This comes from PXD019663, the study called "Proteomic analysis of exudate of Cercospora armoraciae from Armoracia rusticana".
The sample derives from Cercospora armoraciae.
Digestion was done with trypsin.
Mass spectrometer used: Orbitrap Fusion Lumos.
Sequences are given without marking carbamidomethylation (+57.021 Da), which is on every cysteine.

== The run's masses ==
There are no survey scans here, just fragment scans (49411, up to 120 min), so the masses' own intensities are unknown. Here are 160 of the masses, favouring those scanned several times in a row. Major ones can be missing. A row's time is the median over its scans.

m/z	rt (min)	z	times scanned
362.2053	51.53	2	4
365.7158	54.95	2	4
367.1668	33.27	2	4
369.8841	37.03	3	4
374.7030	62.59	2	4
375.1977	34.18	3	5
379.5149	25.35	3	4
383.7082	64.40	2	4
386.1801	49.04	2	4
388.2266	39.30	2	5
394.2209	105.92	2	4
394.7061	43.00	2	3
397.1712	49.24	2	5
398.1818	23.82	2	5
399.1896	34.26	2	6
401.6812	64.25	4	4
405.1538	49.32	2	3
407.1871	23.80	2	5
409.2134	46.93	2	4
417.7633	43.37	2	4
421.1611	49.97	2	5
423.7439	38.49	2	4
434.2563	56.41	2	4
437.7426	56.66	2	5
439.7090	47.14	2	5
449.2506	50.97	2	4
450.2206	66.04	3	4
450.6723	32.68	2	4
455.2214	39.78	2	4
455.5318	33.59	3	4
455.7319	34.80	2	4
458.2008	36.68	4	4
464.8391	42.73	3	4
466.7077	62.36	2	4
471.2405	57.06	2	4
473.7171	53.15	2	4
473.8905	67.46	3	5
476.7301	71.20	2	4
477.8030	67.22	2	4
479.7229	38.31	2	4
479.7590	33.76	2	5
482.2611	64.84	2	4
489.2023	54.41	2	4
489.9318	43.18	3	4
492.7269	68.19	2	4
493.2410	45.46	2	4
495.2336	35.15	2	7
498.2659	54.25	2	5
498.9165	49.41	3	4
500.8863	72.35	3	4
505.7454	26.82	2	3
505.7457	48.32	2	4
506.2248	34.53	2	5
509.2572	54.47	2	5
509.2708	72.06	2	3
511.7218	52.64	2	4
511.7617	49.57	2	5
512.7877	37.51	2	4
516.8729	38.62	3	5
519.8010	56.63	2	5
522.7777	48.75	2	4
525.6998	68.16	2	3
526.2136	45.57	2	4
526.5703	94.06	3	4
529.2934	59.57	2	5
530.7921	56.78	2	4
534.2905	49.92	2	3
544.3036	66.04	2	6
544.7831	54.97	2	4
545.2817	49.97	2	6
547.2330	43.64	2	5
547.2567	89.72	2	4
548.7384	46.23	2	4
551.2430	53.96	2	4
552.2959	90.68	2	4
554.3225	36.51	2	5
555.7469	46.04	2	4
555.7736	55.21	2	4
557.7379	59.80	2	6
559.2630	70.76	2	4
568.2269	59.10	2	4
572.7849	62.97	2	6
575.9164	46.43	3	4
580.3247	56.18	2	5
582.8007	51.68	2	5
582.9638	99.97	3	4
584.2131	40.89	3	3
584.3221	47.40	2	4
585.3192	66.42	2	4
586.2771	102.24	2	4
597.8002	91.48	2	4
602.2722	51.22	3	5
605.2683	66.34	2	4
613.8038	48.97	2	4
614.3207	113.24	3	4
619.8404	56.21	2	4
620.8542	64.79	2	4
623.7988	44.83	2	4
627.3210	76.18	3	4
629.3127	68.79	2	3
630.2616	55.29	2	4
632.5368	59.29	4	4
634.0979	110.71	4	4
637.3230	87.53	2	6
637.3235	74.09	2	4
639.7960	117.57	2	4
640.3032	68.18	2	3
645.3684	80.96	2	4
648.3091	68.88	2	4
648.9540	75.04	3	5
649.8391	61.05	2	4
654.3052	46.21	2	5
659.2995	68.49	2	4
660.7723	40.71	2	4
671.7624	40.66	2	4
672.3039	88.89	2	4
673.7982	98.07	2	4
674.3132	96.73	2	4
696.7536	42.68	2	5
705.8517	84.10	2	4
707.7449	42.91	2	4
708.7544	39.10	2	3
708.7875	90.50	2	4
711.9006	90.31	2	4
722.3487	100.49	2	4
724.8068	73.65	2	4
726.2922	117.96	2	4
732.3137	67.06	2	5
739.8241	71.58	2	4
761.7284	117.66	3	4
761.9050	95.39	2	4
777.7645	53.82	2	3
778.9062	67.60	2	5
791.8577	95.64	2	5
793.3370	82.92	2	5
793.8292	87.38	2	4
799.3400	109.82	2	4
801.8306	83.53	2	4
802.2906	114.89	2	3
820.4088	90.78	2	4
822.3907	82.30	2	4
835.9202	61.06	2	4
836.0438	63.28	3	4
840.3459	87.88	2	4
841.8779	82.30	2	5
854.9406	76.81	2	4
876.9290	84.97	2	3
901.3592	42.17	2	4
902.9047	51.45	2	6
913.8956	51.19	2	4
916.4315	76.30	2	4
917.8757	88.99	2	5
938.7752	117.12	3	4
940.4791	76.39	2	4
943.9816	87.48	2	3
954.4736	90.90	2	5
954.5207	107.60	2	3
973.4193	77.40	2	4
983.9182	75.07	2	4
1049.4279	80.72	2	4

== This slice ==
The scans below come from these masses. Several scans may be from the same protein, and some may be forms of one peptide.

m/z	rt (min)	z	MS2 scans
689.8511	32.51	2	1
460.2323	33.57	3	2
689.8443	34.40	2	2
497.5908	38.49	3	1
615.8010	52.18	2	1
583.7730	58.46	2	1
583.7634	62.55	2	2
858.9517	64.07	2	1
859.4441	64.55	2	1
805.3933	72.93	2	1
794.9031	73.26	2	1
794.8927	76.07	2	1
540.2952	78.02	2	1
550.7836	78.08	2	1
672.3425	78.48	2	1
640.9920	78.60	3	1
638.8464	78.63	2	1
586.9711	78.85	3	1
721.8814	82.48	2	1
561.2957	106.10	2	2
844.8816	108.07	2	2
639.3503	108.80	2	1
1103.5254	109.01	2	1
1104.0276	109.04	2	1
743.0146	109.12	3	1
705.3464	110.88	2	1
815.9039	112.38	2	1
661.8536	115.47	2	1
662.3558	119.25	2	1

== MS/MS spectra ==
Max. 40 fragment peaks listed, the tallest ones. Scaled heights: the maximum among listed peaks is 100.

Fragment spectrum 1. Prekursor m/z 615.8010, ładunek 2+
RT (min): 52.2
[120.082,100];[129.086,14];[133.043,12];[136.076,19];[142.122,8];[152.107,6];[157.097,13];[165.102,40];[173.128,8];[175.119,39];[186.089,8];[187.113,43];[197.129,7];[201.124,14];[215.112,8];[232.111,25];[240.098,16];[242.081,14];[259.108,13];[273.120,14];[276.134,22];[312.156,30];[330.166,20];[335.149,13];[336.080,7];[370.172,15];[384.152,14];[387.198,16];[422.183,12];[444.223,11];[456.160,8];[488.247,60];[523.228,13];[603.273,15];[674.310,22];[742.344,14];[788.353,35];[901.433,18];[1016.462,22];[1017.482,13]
Peak labels: y1 at 175.119; y3 at 387.198; y4 at 488.247; y5 at 603.273; y6 at 674.310; y7 at 788.353; y8 at 901.433; y9 at 1016.462; b3 at 330.166; y2-NH3 at 273.120; y3-NH3 at 370.172; b2-H2O at 197.129; b3-H2O at 312.156
Candidate peptides:
- LTDLNADTPDR, probability 99%
Protein: Glucose-methanol-choline oxidoreductase N-terminal domain-containing protein (CKM354_000002600, A0A9P3FBG3, Cercospora kikuchii)

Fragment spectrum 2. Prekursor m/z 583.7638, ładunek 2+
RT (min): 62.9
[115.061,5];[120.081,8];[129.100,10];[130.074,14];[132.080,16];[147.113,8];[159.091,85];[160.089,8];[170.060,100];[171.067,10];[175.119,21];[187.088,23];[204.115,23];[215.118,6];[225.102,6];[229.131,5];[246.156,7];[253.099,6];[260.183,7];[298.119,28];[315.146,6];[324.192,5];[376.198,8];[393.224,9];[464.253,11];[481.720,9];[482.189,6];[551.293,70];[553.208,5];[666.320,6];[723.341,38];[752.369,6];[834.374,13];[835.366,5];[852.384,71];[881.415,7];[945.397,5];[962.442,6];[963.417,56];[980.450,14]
Peak labels: y1 at 175.119; y2 at 246.156; y3 at 393.224; y5 at 551.293; y6 at 666.320; y7 at 723.341; y8 at 852.384; y9 at 980.450; b2 at 315.146; y2-NH3 at 229.131; y3-NH3 at 376.198; y8-H2O at 834.374; y9-NH3 at 963.417; y9-H2O^2+ at 481.720; b2-NH3 at 298.119; immonium F at 120.081; immonium W at 159.091
Candidate peptides:
- WQEGN(deam)SAFAR, probability 99%
Protein: Glucose-methanol-choline oxidoreductase N-terminal domain-containing protein (CKM354_000002600, A0A9P3FBG3, Cercospora kikuchii)

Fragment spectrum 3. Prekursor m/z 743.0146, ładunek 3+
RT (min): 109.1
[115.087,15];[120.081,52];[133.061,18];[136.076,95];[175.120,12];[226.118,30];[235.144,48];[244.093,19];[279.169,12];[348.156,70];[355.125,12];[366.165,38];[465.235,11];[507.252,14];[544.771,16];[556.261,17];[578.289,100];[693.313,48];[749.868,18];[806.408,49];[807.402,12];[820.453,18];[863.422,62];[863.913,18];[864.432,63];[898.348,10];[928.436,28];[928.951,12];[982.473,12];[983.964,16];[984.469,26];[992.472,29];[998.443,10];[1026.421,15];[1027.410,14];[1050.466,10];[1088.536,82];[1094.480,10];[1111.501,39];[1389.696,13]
Peak labels: y1 at 175.120; y5 at 507.252; y6 at 578.289; y7 at 693.313; y8 at 806.408; y9 at 863.422; y11 at 1088.536; y11^2+ at 544.771; y16^2+ at 863.913; y17^2+ at 928.436; y18^2+ at 992.472; b2 at 244.093; b7 at 898.348; b8 at 1026.421; y18-NH3^2+ at 983.964; b3-NH3 at 355.125; internal PQ at 226.118; immonium F at 120.081; y9 isotope at 864.432; y18-NH3^2+ isotope at 984.469
Candidate peptides:
- DQQEDLFQIPQGIDAGSSTR with a sodium ion in place of a proton (+21.982 Da) (unlocalised), probability 90%
Protein: Glucose-methanol-choline oxidoreductase N-terminal domain-containing protein (CKM354_000002600, A0A9P3FBG3, Cercospora kikuchii)

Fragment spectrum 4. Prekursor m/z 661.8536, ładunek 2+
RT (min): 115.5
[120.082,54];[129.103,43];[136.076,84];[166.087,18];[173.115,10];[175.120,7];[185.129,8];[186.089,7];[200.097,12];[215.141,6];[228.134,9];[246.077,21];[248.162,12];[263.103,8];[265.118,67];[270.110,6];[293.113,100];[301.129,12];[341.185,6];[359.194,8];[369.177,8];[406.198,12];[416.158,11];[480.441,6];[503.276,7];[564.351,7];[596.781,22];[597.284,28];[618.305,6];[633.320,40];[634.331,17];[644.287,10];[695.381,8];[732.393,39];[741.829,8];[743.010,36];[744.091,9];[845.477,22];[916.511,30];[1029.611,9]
Peak labels: y2 at 248.162; y6 at 633.320; y7 at 732.393; y8 at 845.477; y9 at 916.511; y10 at 1029.611; b2 at 293.113; b3 at 406.198; y1-H2O at 129.103; y3-H2O at 359.194; a2 at 265.118; internal IA at 185.129; internal GQ at 186.089; immonium Y at 136.076
Candidate peptides:
- YEIAIVGQAETK selected as M+1, probability 99%
Protein: Glucose-methanol-choline oxidoreductase N-terminal domain-containing protein (CKM354_000002600, A0A9P3FBG3, Cercospora kikuchii)

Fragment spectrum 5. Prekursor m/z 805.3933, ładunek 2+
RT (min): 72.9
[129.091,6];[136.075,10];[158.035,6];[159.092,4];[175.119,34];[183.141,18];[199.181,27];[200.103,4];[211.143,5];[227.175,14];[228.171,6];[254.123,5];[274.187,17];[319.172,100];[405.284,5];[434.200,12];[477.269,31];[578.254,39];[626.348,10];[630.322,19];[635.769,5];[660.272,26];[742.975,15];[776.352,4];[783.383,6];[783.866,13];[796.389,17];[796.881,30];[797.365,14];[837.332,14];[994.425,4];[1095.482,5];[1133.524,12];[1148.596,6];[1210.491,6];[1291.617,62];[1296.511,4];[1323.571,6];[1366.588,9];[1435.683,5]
Peak labels: y1 at 175.119; y3 at 319.172; y4 at 434.200; y7 at 776.352; y11 at 1133.524; y12^2+ at 635.769; b2 at 227.175; b4 at 477.269; b12 at 1291.617; b14 at 1435.683; y13-NH3 at 1366.588; a2 at 199.181; precursor-H2O^2+ at 796.389; precursor-NH3^2+ at 796.881
Candidate peptides:
- LILDTANAVNEDGSR plus a sodium ion in place of a proton (+21.982 Da), site not determined, probability 90%
Protein: Glucose-methanol-choline oxidoreductase N-terminal domain-containing protein (CKM354_000002600, A0A9P3FBG3, Cercospora kikuchii)

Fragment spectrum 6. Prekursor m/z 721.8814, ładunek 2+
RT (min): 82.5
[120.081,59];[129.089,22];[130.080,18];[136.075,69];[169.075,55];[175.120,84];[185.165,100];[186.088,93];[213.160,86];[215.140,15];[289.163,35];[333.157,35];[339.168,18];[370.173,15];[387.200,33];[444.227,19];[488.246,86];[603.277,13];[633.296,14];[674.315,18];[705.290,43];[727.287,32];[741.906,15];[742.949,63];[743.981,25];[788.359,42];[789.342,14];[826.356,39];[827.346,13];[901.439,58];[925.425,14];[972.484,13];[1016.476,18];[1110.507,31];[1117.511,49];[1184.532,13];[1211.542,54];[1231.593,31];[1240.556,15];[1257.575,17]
Compared with scan 1, the neutral mass is about 212.16 Da heavier. Recurring here: that scan's y1, y3, y4, y5, y6, y7, y8 and y9.
Peak labels: y1 at 175.120; y3 at 387.200; y4 at 488.246; y5 at 603.277; y6 at 674.315; y7 at 788.359; y8 at 901.439; y9 at 1016.476; y10 at 1117.511; b2 at 213.160; y3-NH3 at 370.173; a2 at 185.165; internal NA at 186.088; internal LT at 215.140
Candidate peptides:
- VLLTDLNADTPDR, probability 90%
Protein: Glucose-methanol-choline oxidoreductase N-terminal domain-containing protein (CKM354_000002600, A0A9P3FBG3, Cercospora kikuchii)

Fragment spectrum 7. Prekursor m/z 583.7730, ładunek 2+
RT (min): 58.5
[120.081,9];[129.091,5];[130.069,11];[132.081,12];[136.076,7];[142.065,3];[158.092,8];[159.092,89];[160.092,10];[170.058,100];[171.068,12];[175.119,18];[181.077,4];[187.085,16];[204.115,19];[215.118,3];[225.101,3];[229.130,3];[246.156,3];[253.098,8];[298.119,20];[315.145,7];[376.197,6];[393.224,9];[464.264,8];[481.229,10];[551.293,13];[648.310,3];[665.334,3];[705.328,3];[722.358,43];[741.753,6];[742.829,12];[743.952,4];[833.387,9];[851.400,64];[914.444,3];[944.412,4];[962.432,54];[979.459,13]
Peak labels: y1 at 175.119; y2 at 246.156; y3 at 393.224; y4 at 464.264; y5 at 551.293; y6 at 665.334; y7 at 722.358; y8 at 851.400; y9 at 979.459; b2 at 315.145; y1-NH3 at 158.092; y2-NH3 at 229.130; y3-NH3 at 376.197; y6-NH3 at 648.310; y7-NH3 at 705.328; y8-H2O at 833.387; y9-NH3 at 962.432; y9-H2O^2+ at 481.229; b2-NH3 at 298.119; immonium F at 120.081; immonium W at 159.092
Candidate peptides:
- WQEGNSAFAR selected as M+1, probability 99%
Protein: Glucose-methanol-choline oxidoreductase N-terminal domain-containing protein (CKM354_000002600, A0A9P3FBG3, Cercospora kikuchii)

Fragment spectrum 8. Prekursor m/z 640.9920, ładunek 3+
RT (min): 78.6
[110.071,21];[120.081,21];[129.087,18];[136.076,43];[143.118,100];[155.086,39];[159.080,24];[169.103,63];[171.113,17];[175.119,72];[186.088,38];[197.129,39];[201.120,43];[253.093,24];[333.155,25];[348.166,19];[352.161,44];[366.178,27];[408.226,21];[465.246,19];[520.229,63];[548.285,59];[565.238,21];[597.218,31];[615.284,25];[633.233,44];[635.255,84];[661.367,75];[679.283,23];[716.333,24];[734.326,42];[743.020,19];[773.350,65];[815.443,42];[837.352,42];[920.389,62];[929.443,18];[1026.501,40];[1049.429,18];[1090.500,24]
Peak labels: y1 at 175.119; y4 at 565.238; y5 at 679.283; y7 at 837.352; y10 at 1090.500; b2 at 171.113; y5-CH4SO at 615.284; y6-CH4SO at 716.333; y7-CH4SO at 773.350; y9-CH4SO at 929.443; y10-CH4SO at 1026.501; a2 at 143.118; internal VHD at 352.161; internal HDL at 366.178; internal VHDL at 465.246; internal PVVHD at 548.285; internal PVVHDL at 661.367; immonium H at 110.071
Candidate peptides:
- GIPVVHDLPGVGTNM(ox)QDR, probability 90%
Protein: Glucose-methanol-choline oxidoreductase N-terminal domain-containing protein (CKM354_000002600, A0A9P3FBG3, Cercospora kikuchii)

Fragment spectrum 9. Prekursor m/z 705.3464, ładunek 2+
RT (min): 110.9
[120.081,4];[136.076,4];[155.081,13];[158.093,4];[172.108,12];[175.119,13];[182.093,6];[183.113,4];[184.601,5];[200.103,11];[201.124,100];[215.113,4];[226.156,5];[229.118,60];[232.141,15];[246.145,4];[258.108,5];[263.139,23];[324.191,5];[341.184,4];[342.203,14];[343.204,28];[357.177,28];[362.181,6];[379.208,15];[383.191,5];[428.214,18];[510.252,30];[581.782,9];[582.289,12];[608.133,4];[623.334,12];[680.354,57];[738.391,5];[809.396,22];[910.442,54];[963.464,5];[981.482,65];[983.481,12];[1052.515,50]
Peak labels: y1 at 175.119; y2 at 232.141; y3 at 379.208; y4 at 510.252; y5 at 623.334; y6 at 680.354; y7 at 809.396; y8 at 910.442; y9 at 981.482; y10 at 1052.515; b2 at 229.118; b3 at 357.177; b4 at 428.214; y1-NH3 at 158.093; y2-NH3 at 215.113; y3-NH3 at 362.181; y9-H2O at 963.464; y11-H2O^2+ at 581.782; b6-H2O at 582.289; a2 at 201.124; internal QA-CO at 172.108; internal QA at 200.103; immonium F at 120.081
Candidate peptides:
- DLQAATEGLMFGR selected as M+1, probability 99%
Protein: Glucose-methanol-choline oxidoreductase N-terminal domain-containing protein (CKM354_000002600, A0A9P3FBG3, Cercospora kikuchii)

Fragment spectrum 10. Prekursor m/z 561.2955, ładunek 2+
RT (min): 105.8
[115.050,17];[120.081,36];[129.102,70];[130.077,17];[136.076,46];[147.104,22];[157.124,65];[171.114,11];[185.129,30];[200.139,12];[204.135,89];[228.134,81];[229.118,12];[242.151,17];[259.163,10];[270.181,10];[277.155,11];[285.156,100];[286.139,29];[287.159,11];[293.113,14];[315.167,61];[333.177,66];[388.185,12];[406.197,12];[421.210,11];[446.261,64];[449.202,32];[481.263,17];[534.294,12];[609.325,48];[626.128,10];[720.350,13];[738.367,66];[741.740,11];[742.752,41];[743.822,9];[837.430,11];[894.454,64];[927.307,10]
Peak labels: y2 at 204.135; y3 at 333.177; y4 at 446.261; y5 at 609.325; y6 at 738.367; y7 at 837.430; y8 at 894.454; b1 at 115.050; b2 at 228.134; b3 at 285.156; y1-H2O at 129.102; y3-H2O at 315.167; y6-H2O at 720.350; a2 at 200.139; internal IG at 171.114; internal VE at 229.118; internal IGV at 270.181; internal YL at 277.155; internal GVE at 286.139; internal EY at 293.113; internal EYL-H2O at 388.185; internal EYL at 406.197; internal GVEY at 449.202; immonium Y at 136.076
Candidate peptides:
- (carb)-AIGVEYLEGK, probability 85%
Protein: Glucose-methanol-choline oxidoreductase N-terminal domain-containing protein (CKM354_000002600, A0A9P3FBG3, Cercospora kikuchii)

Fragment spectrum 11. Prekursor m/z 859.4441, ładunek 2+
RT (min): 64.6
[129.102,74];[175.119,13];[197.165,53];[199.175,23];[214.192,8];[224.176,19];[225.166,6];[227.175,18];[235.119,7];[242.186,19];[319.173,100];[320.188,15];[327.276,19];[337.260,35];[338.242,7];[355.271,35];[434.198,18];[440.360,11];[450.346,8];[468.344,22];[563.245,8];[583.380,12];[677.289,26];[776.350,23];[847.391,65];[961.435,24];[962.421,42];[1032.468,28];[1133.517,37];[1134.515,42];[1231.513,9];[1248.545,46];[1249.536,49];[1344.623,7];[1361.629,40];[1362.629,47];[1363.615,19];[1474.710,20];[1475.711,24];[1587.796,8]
Peak labels: y1 at 175.119; y3 at 319.173; y4 at 434.198; y5 at 563.245; y6 at 677.289; y7 at 776.350; y8 at 847.391; y9 at 961.435; y10 at 1032.468; y11 at 1133.517; y12 at 1248.545; y13 at 1361.629; y14 at 1474.710; y15 at 1587.796; b2 at 242.186; b3 at 355.271; b5 at 583.380; y12-NH3 at 1231.513; b2-H2O at 224.176; b3-H2O at 337.260; b3-NH3 at 338.242; b4-H2O at 450.346; a2 at 214.192; a3 at 327.276; internal LI at 227.175; y11 isotope at 1134.515; y13 isotope at 1362.629; y14 isotope at 1475.711
Candidate peptides:
- KLILDTANAVNEDGSR selected as M+2, probability 90%
Protein: Glucose-methanol-choline oxidoreductase N-terminal domain-containing protein (CKM354_000002600, A0A9P3FBG3, Cercospora kikuchii)

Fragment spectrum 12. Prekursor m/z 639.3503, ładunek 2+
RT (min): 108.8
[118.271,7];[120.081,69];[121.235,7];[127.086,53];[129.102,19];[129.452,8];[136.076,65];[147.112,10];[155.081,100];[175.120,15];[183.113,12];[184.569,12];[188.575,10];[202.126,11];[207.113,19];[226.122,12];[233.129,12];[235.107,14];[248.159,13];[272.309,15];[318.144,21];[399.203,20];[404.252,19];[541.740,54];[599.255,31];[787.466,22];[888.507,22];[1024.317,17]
Peak labels: y1 at 147.112; y2 at 248.159; y4 at 404.252; y9 at 787.466; y10 at 888.507; b2 at 155.081; b3 at 318.144; y1-H2O at 129.102; a2 at 127.086; internal YA-CO at 207.113; internal YA at 235.107; immonium Y at 136.076
Candidate peptides:
- GPYATGGVAVGVTK selected as M+1, probability 99%
Protein: Glucose-methanol-choline oxidoreductase N-terminal domain-containing protein (CKM354_000002600, A0A9P3FBG3, Cercospora kikuchii)

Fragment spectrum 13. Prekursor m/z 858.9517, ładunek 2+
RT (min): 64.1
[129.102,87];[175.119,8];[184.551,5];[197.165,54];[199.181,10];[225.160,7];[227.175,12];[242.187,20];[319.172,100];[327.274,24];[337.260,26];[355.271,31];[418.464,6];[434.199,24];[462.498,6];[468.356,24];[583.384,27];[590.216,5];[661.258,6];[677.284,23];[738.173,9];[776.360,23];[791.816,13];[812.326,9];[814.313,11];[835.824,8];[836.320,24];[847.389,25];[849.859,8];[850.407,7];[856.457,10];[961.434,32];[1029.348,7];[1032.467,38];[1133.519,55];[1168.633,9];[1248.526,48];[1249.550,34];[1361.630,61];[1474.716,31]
Peak labels: y1 at 175.119; y3 at 319.172; y4 at 434.199; y6 at 677.284; y7 at 776.360; y8 at 847.389; y9 at 961.434; y10 at 1032.467; y11 at 1133.519; y13 at 1361.630; y14 at 1474.716; b2 at 242.187; b3 at 355.271; b4 at 468.356; b5 at 583.384; b2-NH3 at 225.160; b3-H2O at 337.260; a3 at 327.274; internal LI-CO at 199.181; internal LI at 227.175
Candidate peptides:
- KLILDTANAVNEDGSR selected as M+1, probability 99%
Protein: Glucose-methanol-choline oxidoreductase N-terminal domain-containing protein (CKM354_000002600, A0A9P3FBG3, Cercospora kikuchii)

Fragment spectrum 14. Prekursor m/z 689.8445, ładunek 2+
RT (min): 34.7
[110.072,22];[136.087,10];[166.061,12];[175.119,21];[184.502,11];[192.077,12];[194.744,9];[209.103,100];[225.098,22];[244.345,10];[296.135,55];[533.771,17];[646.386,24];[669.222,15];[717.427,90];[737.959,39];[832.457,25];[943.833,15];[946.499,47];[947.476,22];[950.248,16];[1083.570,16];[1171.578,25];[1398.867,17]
Peak labels: y1 at 175.119; y6 at 646.386; y7 at 717.427; y8 at 832.457; y9 at 946.499; y10 at 1083.570; b2 at 209.103; b3 at 296.135; y10-NH3^2+ at 533.771; internal HS at 225.098; immonium H at 110.072
Candidate peptides:
- AHSHNN(deam)AGTVTLR, probability 99%
Protein: Glucose-methanol-choline oxidoreductase N-terminal domain-containing protein (CKM354_000002600, A0A9P3FBG3, Cercospora kikuchii)

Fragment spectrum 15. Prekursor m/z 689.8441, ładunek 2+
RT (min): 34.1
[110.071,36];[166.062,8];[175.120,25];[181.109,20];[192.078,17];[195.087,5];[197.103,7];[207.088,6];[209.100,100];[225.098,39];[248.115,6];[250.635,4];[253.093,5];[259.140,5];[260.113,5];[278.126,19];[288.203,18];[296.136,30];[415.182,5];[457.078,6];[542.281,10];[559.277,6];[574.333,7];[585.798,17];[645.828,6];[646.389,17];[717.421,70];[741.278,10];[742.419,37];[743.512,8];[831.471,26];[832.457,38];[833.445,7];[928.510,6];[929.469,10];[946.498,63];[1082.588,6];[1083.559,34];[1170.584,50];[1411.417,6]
The same precursor as scan 14. Shared peaks include that scan's b2, b3, y1, y6, y7, y8, y9 and y10.
Peak labels: y1 at 175.120; y2 at 288.203; y6 at 646.389; y7 at 717.421; y8 at 832.457; y9 at 946.498; y10 at 1083.559; y10^2+ at 542.281; y11 at 1170.584; y11^2+ at 585.798; b2 at 209.100; b3 at 296.136; y9-NH3 at 929.469; b3-H2O at 278.126; b4-H2O at 415.182; a2 at 181.109; internal HS-CO at 197.103; internal HS-H2O at 207.088; internal HS at 225.098; immonium H at 110.071
Candidate peptides:
- AHSHNN(deam)AGTVTLR, probability 65%
- AHSHN(deam)NAGTVTLR, probability 30%
Same sequence; the site is what is uncertain.
Protein: Glucose-methanol-choline oxidoreductase N-terminal domain-containing protein (CKM354_000002600, A0A9P3FBG3, Cercospora kikuchii)

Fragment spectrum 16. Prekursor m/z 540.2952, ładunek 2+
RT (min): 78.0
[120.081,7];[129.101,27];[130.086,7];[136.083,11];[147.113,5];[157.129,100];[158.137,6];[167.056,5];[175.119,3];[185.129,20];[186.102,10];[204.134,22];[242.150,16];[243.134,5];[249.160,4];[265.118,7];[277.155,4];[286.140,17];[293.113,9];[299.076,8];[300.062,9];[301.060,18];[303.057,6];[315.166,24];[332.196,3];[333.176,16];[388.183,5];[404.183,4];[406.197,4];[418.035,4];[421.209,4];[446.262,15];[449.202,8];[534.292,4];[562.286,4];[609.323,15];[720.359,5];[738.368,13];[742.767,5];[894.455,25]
Peak labels: y1 at 147.113; y2 at 204.134; y3 at 333.176; y4 at 446.262; y5 at 609.323; y6 at 738.368; y8 at 894.455; b2 at 185.129; b3 at 242.150; y1-H2O at 129.101; y1-NH3 at 130.086; y3-H2O at 315.166; y6-H2O at 720.359; internal GVE at 286.140; internal EYL at 406.197; internal GVEY at 449.202
Candidate peptides:
- AIGVEYLEGK selected as M+1, probability 99%
Protein: Glucose-methanol-choline oxidoreductase N-terminal domain-containing protein (CKM354_000002600, A0A9P3FBG3, Cercospora kikuchii)

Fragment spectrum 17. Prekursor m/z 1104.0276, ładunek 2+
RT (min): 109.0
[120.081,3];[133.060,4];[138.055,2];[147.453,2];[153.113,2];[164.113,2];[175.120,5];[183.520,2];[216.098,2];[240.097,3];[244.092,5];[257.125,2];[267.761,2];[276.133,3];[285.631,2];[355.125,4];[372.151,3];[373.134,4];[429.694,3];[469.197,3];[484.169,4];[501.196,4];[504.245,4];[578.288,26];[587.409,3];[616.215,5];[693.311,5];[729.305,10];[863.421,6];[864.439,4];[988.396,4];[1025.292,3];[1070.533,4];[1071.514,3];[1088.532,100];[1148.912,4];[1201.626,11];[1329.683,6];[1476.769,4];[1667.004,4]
Peak labels: y1 at 175.120; y6 at 578.288; y7 at 693.311; y9 at 863.421; y11 at 1088.532; y12 at 1201.626; y13 at 1329.683; y14 at 1476.769; b2 at 244.092; b3 at 372.151; b4 at 501.196; b5 at 616.215; b6 at 729.305; y11-H2O at 1070.533; y11-NH3 at 1071.514; b3-NH3 at 355.125; b4-NH3 at 484.169; a2 at 216.098; internal QQ at 257.125; internal FQ at 276.133; internal QED at 373.134; internal DLFQ at 504.245; immonium F at 120.081
Candidate peptides:
- DQQEDLFQIPQGIDAGSSTR selected as M+2, probability 99%
Protein: Glucose-methanol-choline oxidoreductase N-terminal domain-containing protein (CKM354_000002600, A0A9P3FBG3, Cercospora kikuchii)

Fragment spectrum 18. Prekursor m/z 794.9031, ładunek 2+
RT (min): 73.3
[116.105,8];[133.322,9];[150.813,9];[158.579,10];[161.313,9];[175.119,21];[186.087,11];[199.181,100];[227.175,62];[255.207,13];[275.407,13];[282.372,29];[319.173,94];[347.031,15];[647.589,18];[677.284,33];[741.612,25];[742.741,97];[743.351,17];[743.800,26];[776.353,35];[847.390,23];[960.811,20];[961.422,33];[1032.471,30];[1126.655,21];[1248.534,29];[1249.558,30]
Peak labels: y1 at 175.119; y3 at 319.173; y6 at 677.284; y7 at 776.353; y8 at 847.390; y10 at 1032.471; y12 at 1248.534; b2 at 227.175; a2 at 199.181; internal AN at 186.087
Candidate peptides:
- LILDTANAVNEDGSR selected as M+1, probability 99%
Protein: Glucose-methanol-choline oxidoreductase N-terminal domain-containing protein (CKM354_000002600, A0A9P3FBG3, Cercospora kikuchii)

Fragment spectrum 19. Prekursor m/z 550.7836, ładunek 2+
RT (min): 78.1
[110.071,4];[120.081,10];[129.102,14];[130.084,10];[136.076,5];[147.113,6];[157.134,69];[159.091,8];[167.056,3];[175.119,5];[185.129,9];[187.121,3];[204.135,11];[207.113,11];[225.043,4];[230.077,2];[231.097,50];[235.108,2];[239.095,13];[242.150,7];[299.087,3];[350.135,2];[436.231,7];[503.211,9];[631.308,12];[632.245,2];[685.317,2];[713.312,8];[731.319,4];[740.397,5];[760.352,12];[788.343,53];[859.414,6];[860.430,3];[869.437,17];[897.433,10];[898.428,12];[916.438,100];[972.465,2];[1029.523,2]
Peak labels: y1 at 147.113; y2 at 204.135; y5 at 631.308; y6 at 760.352; y7 at 859.414; y8 at 916.438; y9 at 1029.523; b2 at 185.129; b3 at 242.150; b8 at 897.433; y1-H2O at 129.102; y1-NH3 at 130.084; y8-H2O at 898.428; a2 at 157.134; a8 at 869.437; immonium Y at 136.076
Candidate peptides:
- AIGVEYLEGK with a sodium ion in place of a proton (+21.982 Da) (unlocalised), probability 90%
Protein: Glucose-methanol-choline oxidoreductase N-terminal domain-containing protein (CKM354_000002600, A0A9P3FBG3, Cercospora kikuchii)

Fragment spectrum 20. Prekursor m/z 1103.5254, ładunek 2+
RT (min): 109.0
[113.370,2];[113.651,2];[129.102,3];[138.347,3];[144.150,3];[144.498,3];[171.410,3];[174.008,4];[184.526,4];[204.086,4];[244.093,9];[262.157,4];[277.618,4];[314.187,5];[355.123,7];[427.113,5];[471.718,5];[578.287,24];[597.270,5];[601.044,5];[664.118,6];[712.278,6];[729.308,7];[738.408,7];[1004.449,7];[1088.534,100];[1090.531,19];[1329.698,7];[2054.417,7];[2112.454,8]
Peak labels: y6 at 578.287; y11 at 1088.534; y13 at 1329.698; b2 at 244.093; b6 at 729.308; b8 at 1004.449; b3-NH3 at 355.123; b6-NH3 at 712.278
Candidate peptides:
- DQQEDLFQIPQGIDAGSSTR selected as M+1, probability 90%
Protein: Glucose-methanol-choline oxidoreductase N-terminal domain-containing protein (CKM354_000002600, A0A9P3FBG3, Cercospora kikuchii)

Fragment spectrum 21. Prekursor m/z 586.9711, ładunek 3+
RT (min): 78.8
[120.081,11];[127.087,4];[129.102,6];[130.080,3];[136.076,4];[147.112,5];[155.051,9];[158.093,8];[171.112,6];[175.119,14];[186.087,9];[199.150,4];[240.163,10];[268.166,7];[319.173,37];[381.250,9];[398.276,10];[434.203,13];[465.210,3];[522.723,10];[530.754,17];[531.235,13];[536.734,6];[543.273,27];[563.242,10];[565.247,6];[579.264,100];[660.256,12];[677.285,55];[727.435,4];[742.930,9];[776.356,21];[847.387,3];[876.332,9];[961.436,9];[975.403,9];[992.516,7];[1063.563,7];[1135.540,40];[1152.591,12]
Against scan 5, this peptide measures about 149.12 Da heavier. Shared peaks include that scan's y1, y3, y4 and y7.
Peak labels: y1 at 175.119; y3 at 319.173; y4 at 434.203; y5 at 563.242; y6 at 677.285; y7 at 776.356; y8 at 847.387; y9 at 961.436; b3 at 398.276; b6 at 727.435; y1-NH3 at 158.093; y6-NH3 at 660.256; b2-NH3 at 268.166; b3-NH3 at 381.250
Candidate peptides:
- (carb)-KLILDTANAVNEDGSR, probability 85%
Protein: Glucose-methanol-choline oxidoreductase N-terminal domain-containing protein (CKM354_000002600, A0A9P3FBG3, Cercospora kikuchii)

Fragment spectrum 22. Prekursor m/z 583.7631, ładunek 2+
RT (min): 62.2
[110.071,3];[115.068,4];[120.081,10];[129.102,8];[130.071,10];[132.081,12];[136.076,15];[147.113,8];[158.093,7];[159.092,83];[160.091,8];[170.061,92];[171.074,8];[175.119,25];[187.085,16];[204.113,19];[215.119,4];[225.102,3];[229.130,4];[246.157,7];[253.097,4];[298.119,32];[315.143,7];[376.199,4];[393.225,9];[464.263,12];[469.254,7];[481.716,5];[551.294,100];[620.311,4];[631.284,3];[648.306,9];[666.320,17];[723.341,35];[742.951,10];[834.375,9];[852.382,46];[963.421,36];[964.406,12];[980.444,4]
Same precursor as scan 2. Shared peaks include scan 2's y1, y2, y3, y5, y6, y7, y8 and y9.
Peak labels: y1 at 175.119; y2 at 246.157; y3 at 393.225; y4 at 464.263; y5 at 551.294; y6 at 666.320; y7 at 723.341; y8 at 852.382; y9 at 980.444; b2 at 315.143; y1-NH3 at 158.093; y2-NH3 at 229.130; y3-NH3 at 376.199; y6-H2O at 648.306; y8-H2O at 834.375; y9-NH3 at 963.421; y9-H2O^2+ at 481.716; b2-NH3 at 298.119; immonium F at 120.081; immonium W at 159.092
Candidate peptides:
- WQEGN(deam)SAFAR, probability 99%
Protein: Glucose-methanol-choline oxidoreductase N-terminal domain-containing protein (CKM354_000002600, A0A9P3FBG3, Cercospora kikuchii)

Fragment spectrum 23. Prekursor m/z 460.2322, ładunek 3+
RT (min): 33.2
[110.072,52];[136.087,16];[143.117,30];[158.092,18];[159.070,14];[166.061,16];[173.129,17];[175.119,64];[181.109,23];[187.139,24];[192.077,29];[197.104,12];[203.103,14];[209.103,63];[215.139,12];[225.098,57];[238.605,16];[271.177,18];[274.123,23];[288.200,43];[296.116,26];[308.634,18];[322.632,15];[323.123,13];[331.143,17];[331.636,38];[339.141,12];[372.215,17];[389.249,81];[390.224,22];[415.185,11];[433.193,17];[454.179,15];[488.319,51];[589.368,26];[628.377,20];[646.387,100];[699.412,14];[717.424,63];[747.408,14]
The same neutral mass as scan 14, in a different charge state, but 2 min earlier. The peaks in common include scan 14's b2, y1, y6 and y7.
Peak labels: y1 at 175.119; y2 at 288.200; y3 at 389.249; y4 at 488.319; y5 at 589.368; y6 at 646.387; y7 at 717.424; b2 at 209.103; b4 at 433.193; b5^2+ at 274.123; b6^2+ at 331.636; y1-NH3 at 158.092; y2-NH3 at 271.177; y6-H2O at 628.377; y7-H2O at 699.412; b4-H2O at 415.185; b6-H2O^2+ at 322.632; b6-NH3^2+ at 323.123; a2 at 181.109; internal HS-CO at 197.104; internal TL at 215.139; internal HS at 225.098; internal SHN at 339.141; immonium H at 110.072
Candidate peptides:
- AHSHNN(deam)AGTVTLR, probability 90%
- AHSHN(deam)NAGTVTLR, probability 10%
Same sequence; the site is what is uncertain.
Protein: Glucose-methanol-choline oxidoreductase N-terminal domain-containing protein (CKM354_000002600, A0A9P3FBG3, Cercospora kikuchii)

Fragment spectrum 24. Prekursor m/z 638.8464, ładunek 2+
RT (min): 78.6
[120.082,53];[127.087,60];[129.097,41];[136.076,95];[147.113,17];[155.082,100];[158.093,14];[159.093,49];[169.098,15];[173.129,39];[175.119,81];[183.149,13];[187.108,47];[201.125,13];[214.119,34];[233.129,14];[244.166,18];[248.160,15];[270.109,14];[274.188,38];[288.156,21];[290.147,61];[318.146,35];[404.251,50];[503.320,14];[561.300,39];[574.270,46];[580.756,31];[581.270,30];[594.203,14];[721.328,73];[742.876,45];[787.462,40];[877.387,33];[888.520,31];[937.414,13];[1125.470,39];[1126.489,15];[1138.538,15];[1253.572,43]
Peak labels: y1 at 147.113; y2 at 248.160; y4 at 404.251; y5 at 503.320; y9 at 787.462; y10 at 888.520; b2 at 155.082; b3 at 318.146; a2 at 127.087; a3 at 290.147; internal GGV at 214.119; immonium Y at 136.076
Candidate peptides:
- GPYATGGVAVGVTK, probability 99%
Protein: Glucose-methanol-choline oxidoreductase N-terminal domain-containing protein (CKM354_000002600, A0A9P3FBG3, Cercospora kikuchii)

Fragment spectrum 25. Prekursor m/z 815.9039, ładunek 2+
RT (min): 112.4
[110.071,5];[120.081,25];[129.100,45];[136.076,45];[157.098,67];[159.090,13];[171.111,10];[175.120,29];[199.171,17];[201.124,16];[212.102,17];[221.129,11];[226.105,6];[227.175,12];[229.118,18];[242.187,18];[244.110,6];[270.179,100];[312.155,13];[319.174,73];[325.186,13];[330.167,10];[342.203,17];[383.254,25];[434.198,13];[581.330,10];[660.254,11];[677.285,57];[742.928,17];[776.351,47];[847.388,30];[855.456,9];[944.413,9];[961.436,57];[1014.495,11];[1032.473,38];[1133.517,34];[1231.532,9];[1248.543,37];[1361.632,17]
Relative to scan 21, this peptide measures about 128.10 Da lighter. The peaks in common include that scan's y1, y3, y4, y6, y7, y8 and y9. Moved by the same mass: scan 21's b3 to 270.179 (b2 here).
Peak labels: y1 at 175.120; y3 at 319.174; y4 at 434.198; y6 at 677.285; y7 at 776.351; y8 at 847.388; y9 at 961.436; y10 at 1032.473; y11 at 1133.517; y12 at 1248.543; y13 at 1361.632; b1 at 157.098; b2 at 270.179; b8 at 855.456; y6-NH3 at 660.254; y9-NH3 at 944.413; y12-NH3 at 1231.532; b5-H2O at 581.330; a1 at 129.100; a2 at 242.187; internal AV at 171.111; internal LD-CO at 201.124; internal IL at 227.175; internal LD at 229.118; internal LDT-H2O at 312.155; internal LDT at 330.167; internal ILD at 342.203
Candidate peptides:
- (carb)-LILDTANAVNEDGSR, probability 85%
Protein: Glucose-methanol-choline oxidoreductase N-terminal domain-containing protein (CKM354_000002600, A0A9P3FBG3, Cercospora kikuchii)

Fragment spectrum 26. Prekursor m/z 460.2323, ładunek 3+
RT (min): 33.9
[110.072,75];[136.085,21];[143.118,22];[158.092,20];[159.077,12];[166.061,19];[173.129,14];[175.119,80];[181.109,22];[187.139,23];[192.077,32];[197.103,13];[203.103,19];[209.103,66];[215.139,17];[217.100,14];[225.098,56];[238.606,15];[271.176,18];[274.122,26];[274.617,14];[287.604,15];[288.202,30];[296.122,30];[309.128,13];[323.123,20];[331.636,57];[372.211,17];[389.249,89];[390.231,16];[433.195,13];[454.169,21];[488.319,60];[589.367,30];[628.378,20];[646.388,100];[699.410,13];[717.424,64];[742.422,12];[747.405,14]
Same precursor as scan 23. Recurring here: scan 23's b6^2+, y1, y2, y3, y4, y5, y6 and y7.
Peak labels: y1 at 175.119; y2 at 288.202; y3 at 389.249; y4 at 488.319; y5 at 589.367; y6 at 646.388; y7 at 717.424; b2 at 209.103; b4 at 433.195; b4^2+ at 217.100; b5^2+ at 274.122; b6^2+ at 331.636; y1-NH3 at 158.092; y2-NH3 at 271.176; y6-H2O at 628.378; y7-H2O at 699.410; b6-NH3^2+ at 323.123; a2 at 181.109; internal GT at 159.077; internal HS-CO at 197.103; internal TL at 215.139; internal HS at 225.098; internal SHNN(deam) at 454.169; immonium H at 110.072
Candidate peptides:
- AHSHNN(deam)AGTVTLR, probability 85%
- AHSHN(deam)NAGTVTLR, probability 15%
Same sequence; the site is what is uncertain.
Protein: Glucose-methanol-choline oxidoreductase N-terminal domain-containing protein (CKM354_000002600, A0A9P3FBG3, Cercospora kikuchii)

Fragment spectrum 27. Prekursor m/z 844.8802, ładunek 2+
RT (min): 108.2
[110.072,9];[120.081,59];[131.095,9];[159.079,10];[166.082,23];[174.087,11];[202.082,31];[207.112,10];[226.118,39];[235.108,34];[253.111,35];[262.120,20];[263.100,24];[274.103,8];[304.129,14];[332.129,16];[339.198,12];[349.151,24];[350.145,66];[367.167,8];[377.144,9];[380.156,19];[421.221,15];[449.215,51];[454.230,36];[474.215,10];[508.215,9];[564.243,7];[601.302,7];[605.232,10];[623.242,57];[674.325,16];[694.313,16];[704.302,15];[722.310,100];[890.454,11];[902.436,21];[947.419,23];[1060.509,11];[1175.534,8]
Peak labels: b2 at 159.079; b3 at 274.103; b5 at 508.215; b6 at 623.242; b7 at 722.310; b9 at 947.419; b9^2+ at 474.215; b10 at 1060.509; b11 at 1175.534; y2-H2O at 235.108; y3-H2O at 349.151; b6-H2O at 605.232; b7-H2O at 704.302; a7 at 694.313; internal NS-CO at 174.087; internal NS at 202.082; internal PQ at 226.118; internal FN at 262.120; internal DPH at 350.145; internal DFN at 377.144; internal PHDV at 449.215; internal PQID at 454.230; internal PQIDF at 601.302; internal PHDVPQ at 674.325; immonium H at 110.072; immonium F at 120.081
Candidate peptides:
- SADPHDVPQIDFNSF, probability 99%
Protein: Glucose-methanol-choline oxidoreductase N-terminal domain-containing protein (CKM354_000002600, A0A9P3FBG3, Cercospora kikuchii)

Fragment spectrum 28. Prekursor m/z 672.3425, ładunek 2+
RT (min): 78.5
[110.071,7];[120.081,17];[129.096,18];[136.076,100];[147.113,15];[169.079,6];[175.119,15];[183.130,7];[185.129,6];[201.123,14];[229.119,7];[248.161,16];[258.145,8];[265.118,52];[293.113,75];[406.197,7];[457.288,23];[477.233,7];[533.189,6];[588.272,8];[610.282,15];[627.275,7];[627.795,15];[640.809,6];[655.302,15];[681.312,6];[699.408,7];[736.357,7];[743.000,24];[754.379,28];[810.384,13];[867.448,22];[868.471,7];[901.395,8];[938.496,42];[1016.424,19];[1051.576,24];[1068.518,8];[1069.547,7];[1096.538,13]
Peak labels: y1 at 147.113; y2 at 248.161; y6 at 655.302; y7 at 754.379; y8 at 867.448; y9 at 938.496; y10 at 1051.576; b2 at 293.113; b3 at 406.197; b4 at 477.233; b10 at 1096.538; y7-H2O at 736.357; a2 at 265.118; internal IA at 185.129; immonium Y at 136.076
Candidate peptides:
- YEIAIVGQAETK with a sodium ion in place of a proton (+21.982 Da) (unlocalised), probability 90%
Protein: Glucose-methanol-choline oxidoreductase N-terminal domain-containing protein (CKM354_000002600, A0A9P3FBG3, Cercospora kikuchii)

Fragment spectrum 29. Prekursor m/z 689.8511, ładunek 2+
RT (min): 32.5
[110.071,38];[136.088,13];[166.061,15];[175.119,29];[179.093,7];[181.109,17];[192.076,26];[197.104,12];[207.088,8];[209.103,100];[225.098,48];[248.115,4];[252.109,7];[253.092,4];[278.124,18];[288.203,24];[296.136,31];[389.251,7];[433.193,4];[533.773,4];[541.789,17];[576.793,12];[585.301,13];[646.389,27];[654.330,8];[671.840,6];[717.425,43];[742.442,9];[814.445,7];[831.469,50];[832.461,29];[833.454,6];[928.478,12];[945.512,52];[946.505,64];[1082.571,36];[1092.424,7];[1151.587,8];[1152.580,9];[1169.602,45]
Peak labels: y1 at 175.119; y2 at 288.203; y3 at 389.251; y6 at 646.389; y7 at 717.425; y8 at 831.469; y9 at 945.512; y10 at 1082.571; y10^2+ at 541.789; y11 at 1169.602; y11^2+ at 585.301; b2 at 209.103; b3 at 296.136; b4 at 433.193; y8-NH3 at 814.445; y9-NH3 at 928.478; y11-H2O at 1151.587; y11-NH3 at 1152.580; y11-NH3^2+ at 576.793; b3-H2O at 278.124; a2 at 181.109; internal HS-CO at 197.104; internal HS-H2O at 207.088; internal HS at 225.098; internal HN at 252.109; immonium H at 110.071
Candidate peptides:
- AHSHNNAGTVTLR selected as M+1, probability 99%
Protein: Glucose-methanol-choline oxidoreductase N-terminal domain-containing protein (CKM354_000002600, A0A9P3FBG3, Cercospora kikuchii)

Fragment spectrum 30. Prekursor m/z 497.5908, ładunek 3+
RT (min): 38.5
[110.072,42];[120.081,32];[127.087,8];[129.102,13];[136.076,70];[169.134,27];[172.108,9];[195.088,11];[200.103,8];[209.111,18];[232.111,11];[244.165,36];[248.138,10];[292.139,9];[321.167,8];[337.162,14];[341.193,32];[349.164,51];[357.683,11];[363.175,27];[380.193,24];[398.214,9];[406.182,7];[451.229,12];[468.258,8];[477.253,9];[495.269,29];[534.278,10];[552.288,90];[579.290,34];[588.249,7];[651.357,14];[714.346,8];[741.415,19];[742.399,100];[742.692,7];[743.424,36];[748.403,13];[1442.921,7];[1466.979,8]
Peak labels: y3 at 341.193; y4 at 398.214; y5 at 495.269; y5^2+ at 248.138; y6 at 552.288; y7 at 651.357; y8 at 748.403; b3 at 380.193; b4 at 451.229; b5 at 579.290; y1-H2O at 129.102; internal AQ-CO at 172.108; internal GH at 195.088; internal AQ at 200.103; internal PGH at 292.139; internal HAQ at 337.162; internal GPGH at 349.164; immonium H at 110.072; immonium Y at 136.076
Candidate peptides:
- LEHAQYPVGPGHGK selected as M+1, probability 99%
Protein: Glucose-methanol-choline oxidoreductase N-terminal domain-containing protein (CKM354_000002600, A0A9P3FBG3, Cercospora kikuchii)

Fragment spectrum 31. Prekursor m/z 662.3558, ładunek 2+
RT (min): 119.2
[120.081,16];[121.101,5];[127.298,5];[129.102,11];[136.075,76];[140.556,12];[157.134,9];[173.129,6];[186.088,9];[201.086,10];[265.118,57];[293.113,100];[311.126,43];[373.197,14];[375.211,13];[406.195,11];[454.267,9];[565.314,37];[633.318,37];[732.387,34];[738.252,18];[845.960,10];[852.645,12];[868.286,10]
Peak labels: y6 at 633.318; y7 at 732.387; b2 at 293.113; b3 at 406.195; y1-H2O at 129.102; a2 at 265.118; internal GQ at 186.088; internal AE at 201.086; immonium Y at 136.075
Candidate peptides:
- YEIAIVGQAETK selected as M+2, probability 80%
Protein: Glucose-methanol-choline oxidoreductase N-terminal domain-containing protein (CKM354_000002600, A0A9P3FBG3, Cercospora kikuchii), if the peptide is right

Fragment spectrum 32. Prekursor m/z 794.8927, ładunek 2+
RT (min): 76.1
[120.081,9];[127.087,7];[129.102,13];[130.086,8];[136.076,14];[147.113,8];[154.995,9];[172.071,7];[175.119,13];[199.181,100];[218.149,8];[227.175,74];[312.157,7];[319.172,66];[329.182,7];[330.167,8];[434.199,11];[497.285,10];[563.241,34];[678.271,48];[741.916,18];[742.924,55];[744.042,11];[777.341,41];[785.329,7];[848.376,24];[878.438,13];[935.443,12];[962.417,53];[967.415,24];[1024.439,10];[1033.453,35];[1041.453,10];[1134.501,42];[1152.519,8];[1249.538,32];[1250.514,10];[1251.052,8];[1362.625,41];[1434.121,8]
Compared with scan 5, this peptide measures about 21.00 Da lighter. The peaks in common include scan 5's b2, y1, y3 and y4.
Peak labels: y1 at 175.119; y3 at 319.172; y4 at 434.199; y5 at 563.241; y6 at 678.271; y7 at 777.341; y8 at 848.376; y9 at 962.417; y10 at 1033.453; y11 at 1134.501; y12 at 1249.538; b2 at 227.175; a2 at 199.181; internal LDT-H2O at 312.157; internal LDT at 330.167
Candidate peptides:
- LILDTANAVN(deam)EDGSR, probability 99%
Protein: Glucose-methanol-choline oxidoreductase N-terminal domain-containing protein (CKM354_000002600, A0A9P3FBG3, Cercospora kikuchii)

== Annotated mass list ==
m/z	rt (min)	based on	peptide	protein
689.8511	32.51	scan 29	AHSHNNAGTVTLR selected as M+1	Glucose-methanol-choline oxidoreductase N-terminal domain-containing protein (A0A9P3FBG3)
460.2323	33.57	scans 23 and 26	AHSHNN(deam)AGTVTLR (site uncertain)	Glucose-methanol-choline oxidoreductase N-terminal domain-containing protein (A0A9P3FBG3)
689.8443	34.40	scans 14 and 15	AHSHNN(deam)AGTVTLR	Glucose-methanol-choline oxidoreductase N-terminal domain-containing protein (A0A9P3FBG3)
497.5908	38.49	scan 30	LEHAQYPVGPGHGK selected as M+1	Glucose-methanol-choline oxidoreductase N-terminal domain-containing protein (A0A9P3FBG3)
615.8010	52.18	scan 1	LTDLNADTPDR	Glucose-methanol-choline oxidoreductase N-terminal domain-containing protein (A0A9P3FBG3)
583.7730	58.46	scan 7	WQEGNSAFAR selected as M+1	Glucose-methanol-choline oxidoreductase N-terminal domain-containing protein (A0A9P3FBG3)
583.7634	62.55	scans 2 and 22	WQEGN(deam)SAFAR	Glucose-methanol-choline oxidoreductase N-terminal domain-containing protein (A0A9P3FBG3)
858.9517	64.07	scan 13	KLILDTANAVNEDGSR selected as M+1	Glucose-methanol-choline oxidoreductase N-terminal domain-containing protein (A0A9P3FBG3)
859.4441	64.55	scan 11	KLILDTANAVNEDGSR selected as M+2	Glucose-methanol-choline oxidoreductase N-terminal domain-containing protein (A0A9P3FBG3)
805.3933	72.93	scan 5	LILDTANAVNEDGSR, carrying a sodium ion in place of a proton (+21.982 Da) at an undetermined site	Glucose-methanol-choline oxidoreductase N-terminal domain-containing protein (A0A9P3FBG3)
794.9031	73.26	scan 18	LILDTANAVNEDGSR selected as M+1	Glucose-methanol-choline oxidoreductase N-terminal domain-containing protein (A0A9P3FBG3)
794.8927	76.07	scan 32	LILDTANAVN(deam)EDGSR	Glucose-methanol-choline oxidoreductase N-terminal domain-containing protein (A0A9P3FBG3)
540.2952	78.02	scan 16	AIGVEYLEGK selected as M+1	Glucose-methanol-choline oxidoreductase N-terminal domain-containing protein (A0A9P3FBG3)
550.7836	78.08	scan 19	AIGVEYLEGK plus a sodium ion in place of a proton (+21.982 Da), site not determined	Glucose-methanol-choline oxidoreductase N-terminal domain-containing protein (A0A9P3FBG3)
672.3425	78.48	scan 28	YEIAIVGQAETK with a sodium ion in place of a proton (+21.982 Da); the site is not settled	Glucose-methanol-choline oxidoreductase N-terminal domain-containing protein (A0A9P3FBG3)
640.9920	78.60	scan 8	GIPVVHDLPGVGTNM(ox)QDR	Glucose-methanol-choline oxidoreductase N-terminal domain-containing protein (A0A9P3FBG3)
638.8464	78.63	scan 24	GPYATGGVAVGVTK	Glucose-methanol-choline oxidoreductase N-terminal domain-containing protein (A0A9P3FBG3)
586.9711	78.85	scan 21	(carb)-KLILDTANAVNEDGSR	Glucose-methanol-choline oxidoreductase N-terminal domain-containing protein (A0A9P3FBG3)
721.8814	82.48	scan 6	VLLTDLNADTPDR	Glucose-methanol-choline oxidoreductase N-terminal domain-containing protein (A0A9P3FBG3)
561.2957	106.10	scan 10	(carb)-AIGVEYLEGK	Glucose-methanol-choline oxidoreductase N-terminal domain-containing protein (A0A9P3FBG3)
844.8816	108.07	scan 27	SADPHDVPQIDFNSF	Glucose-methanol-choline oxidoreductase N-terminal domain-containing protein (A0A9P3FBG3)
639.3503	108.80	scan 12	GPYATGGVAVGVTK selected as M+1	Glucose-methanol-choline oxidoreductase N-terminal domain-containing protein (A0A9P3FBG3)
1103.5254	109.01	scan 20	DQQEDLFQIPQGIDAGSSTR selected as M+1	Glucose-methanol-choline oxidoreductase N-terminal domain-containing protein (A0A9P3FBG3)
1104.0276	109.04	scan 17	DQQEDLFQIPQGIDAGSSTR selected as M+2	Glucose-methanol-choline oxidoreductase N-terminal domain-containing protein (A0A9P3FBG3)
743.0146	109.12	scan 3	DQQEDLFQIPQGIDAGSSTR plus a sodium ion in place of a proton (+21.982 Da), site not determined	Glucose-methanol-choline oxidoreductase N-terminal domain-containing protein (A0A9P3FBG3)
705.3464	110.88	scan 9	DLQAATEGLMFGR selected as M+1	Glucose-methanol-choline oxidoreductase N-terminal domain-containing protein (A0A9P3FBG3)
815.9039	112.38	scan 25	(carb)-LILDTANAVNEDGSR	Glucose-methanol-choline oxidoreductase N-terminal domain-containing protein (A0A9P3FBG3)
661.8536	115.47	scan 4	YEIAIVGQAETK selected as M+1	Glucose-methanol-choline oxidoreductase N-terminal domain-containing protein (A0A9P3FBG3)
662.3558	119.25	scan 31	YEIAIVGQAETK selected as M+2 (uncertain)	Glucose-methanol-choline oxidoreductase N-terminal domain-containing protein (A0A9P3FBG3), if the peptide is right

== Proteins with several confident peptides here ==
- Scans 1, 2, 3, 4, 5, 6, 7, 8, 9, 10, 11, 12, 13, 14, 15, 16, 17, 18, 19, 20, 21, 22, 23, 24, 25, 26, 27, 28, 29, 30 and 32: 14 peptides of Glucose-methanol-choline oxidoreductase N-terminal domain-containing protein (CKM354_000002600, A0A9P3FBG3, Cercospora kikuchii). These scans cover residues 190-203, 253-285, 290-305, 330-339, 391-420, 441-464, 511-538 and 551-563 of its 667 residues. Scan 31 may belong here too.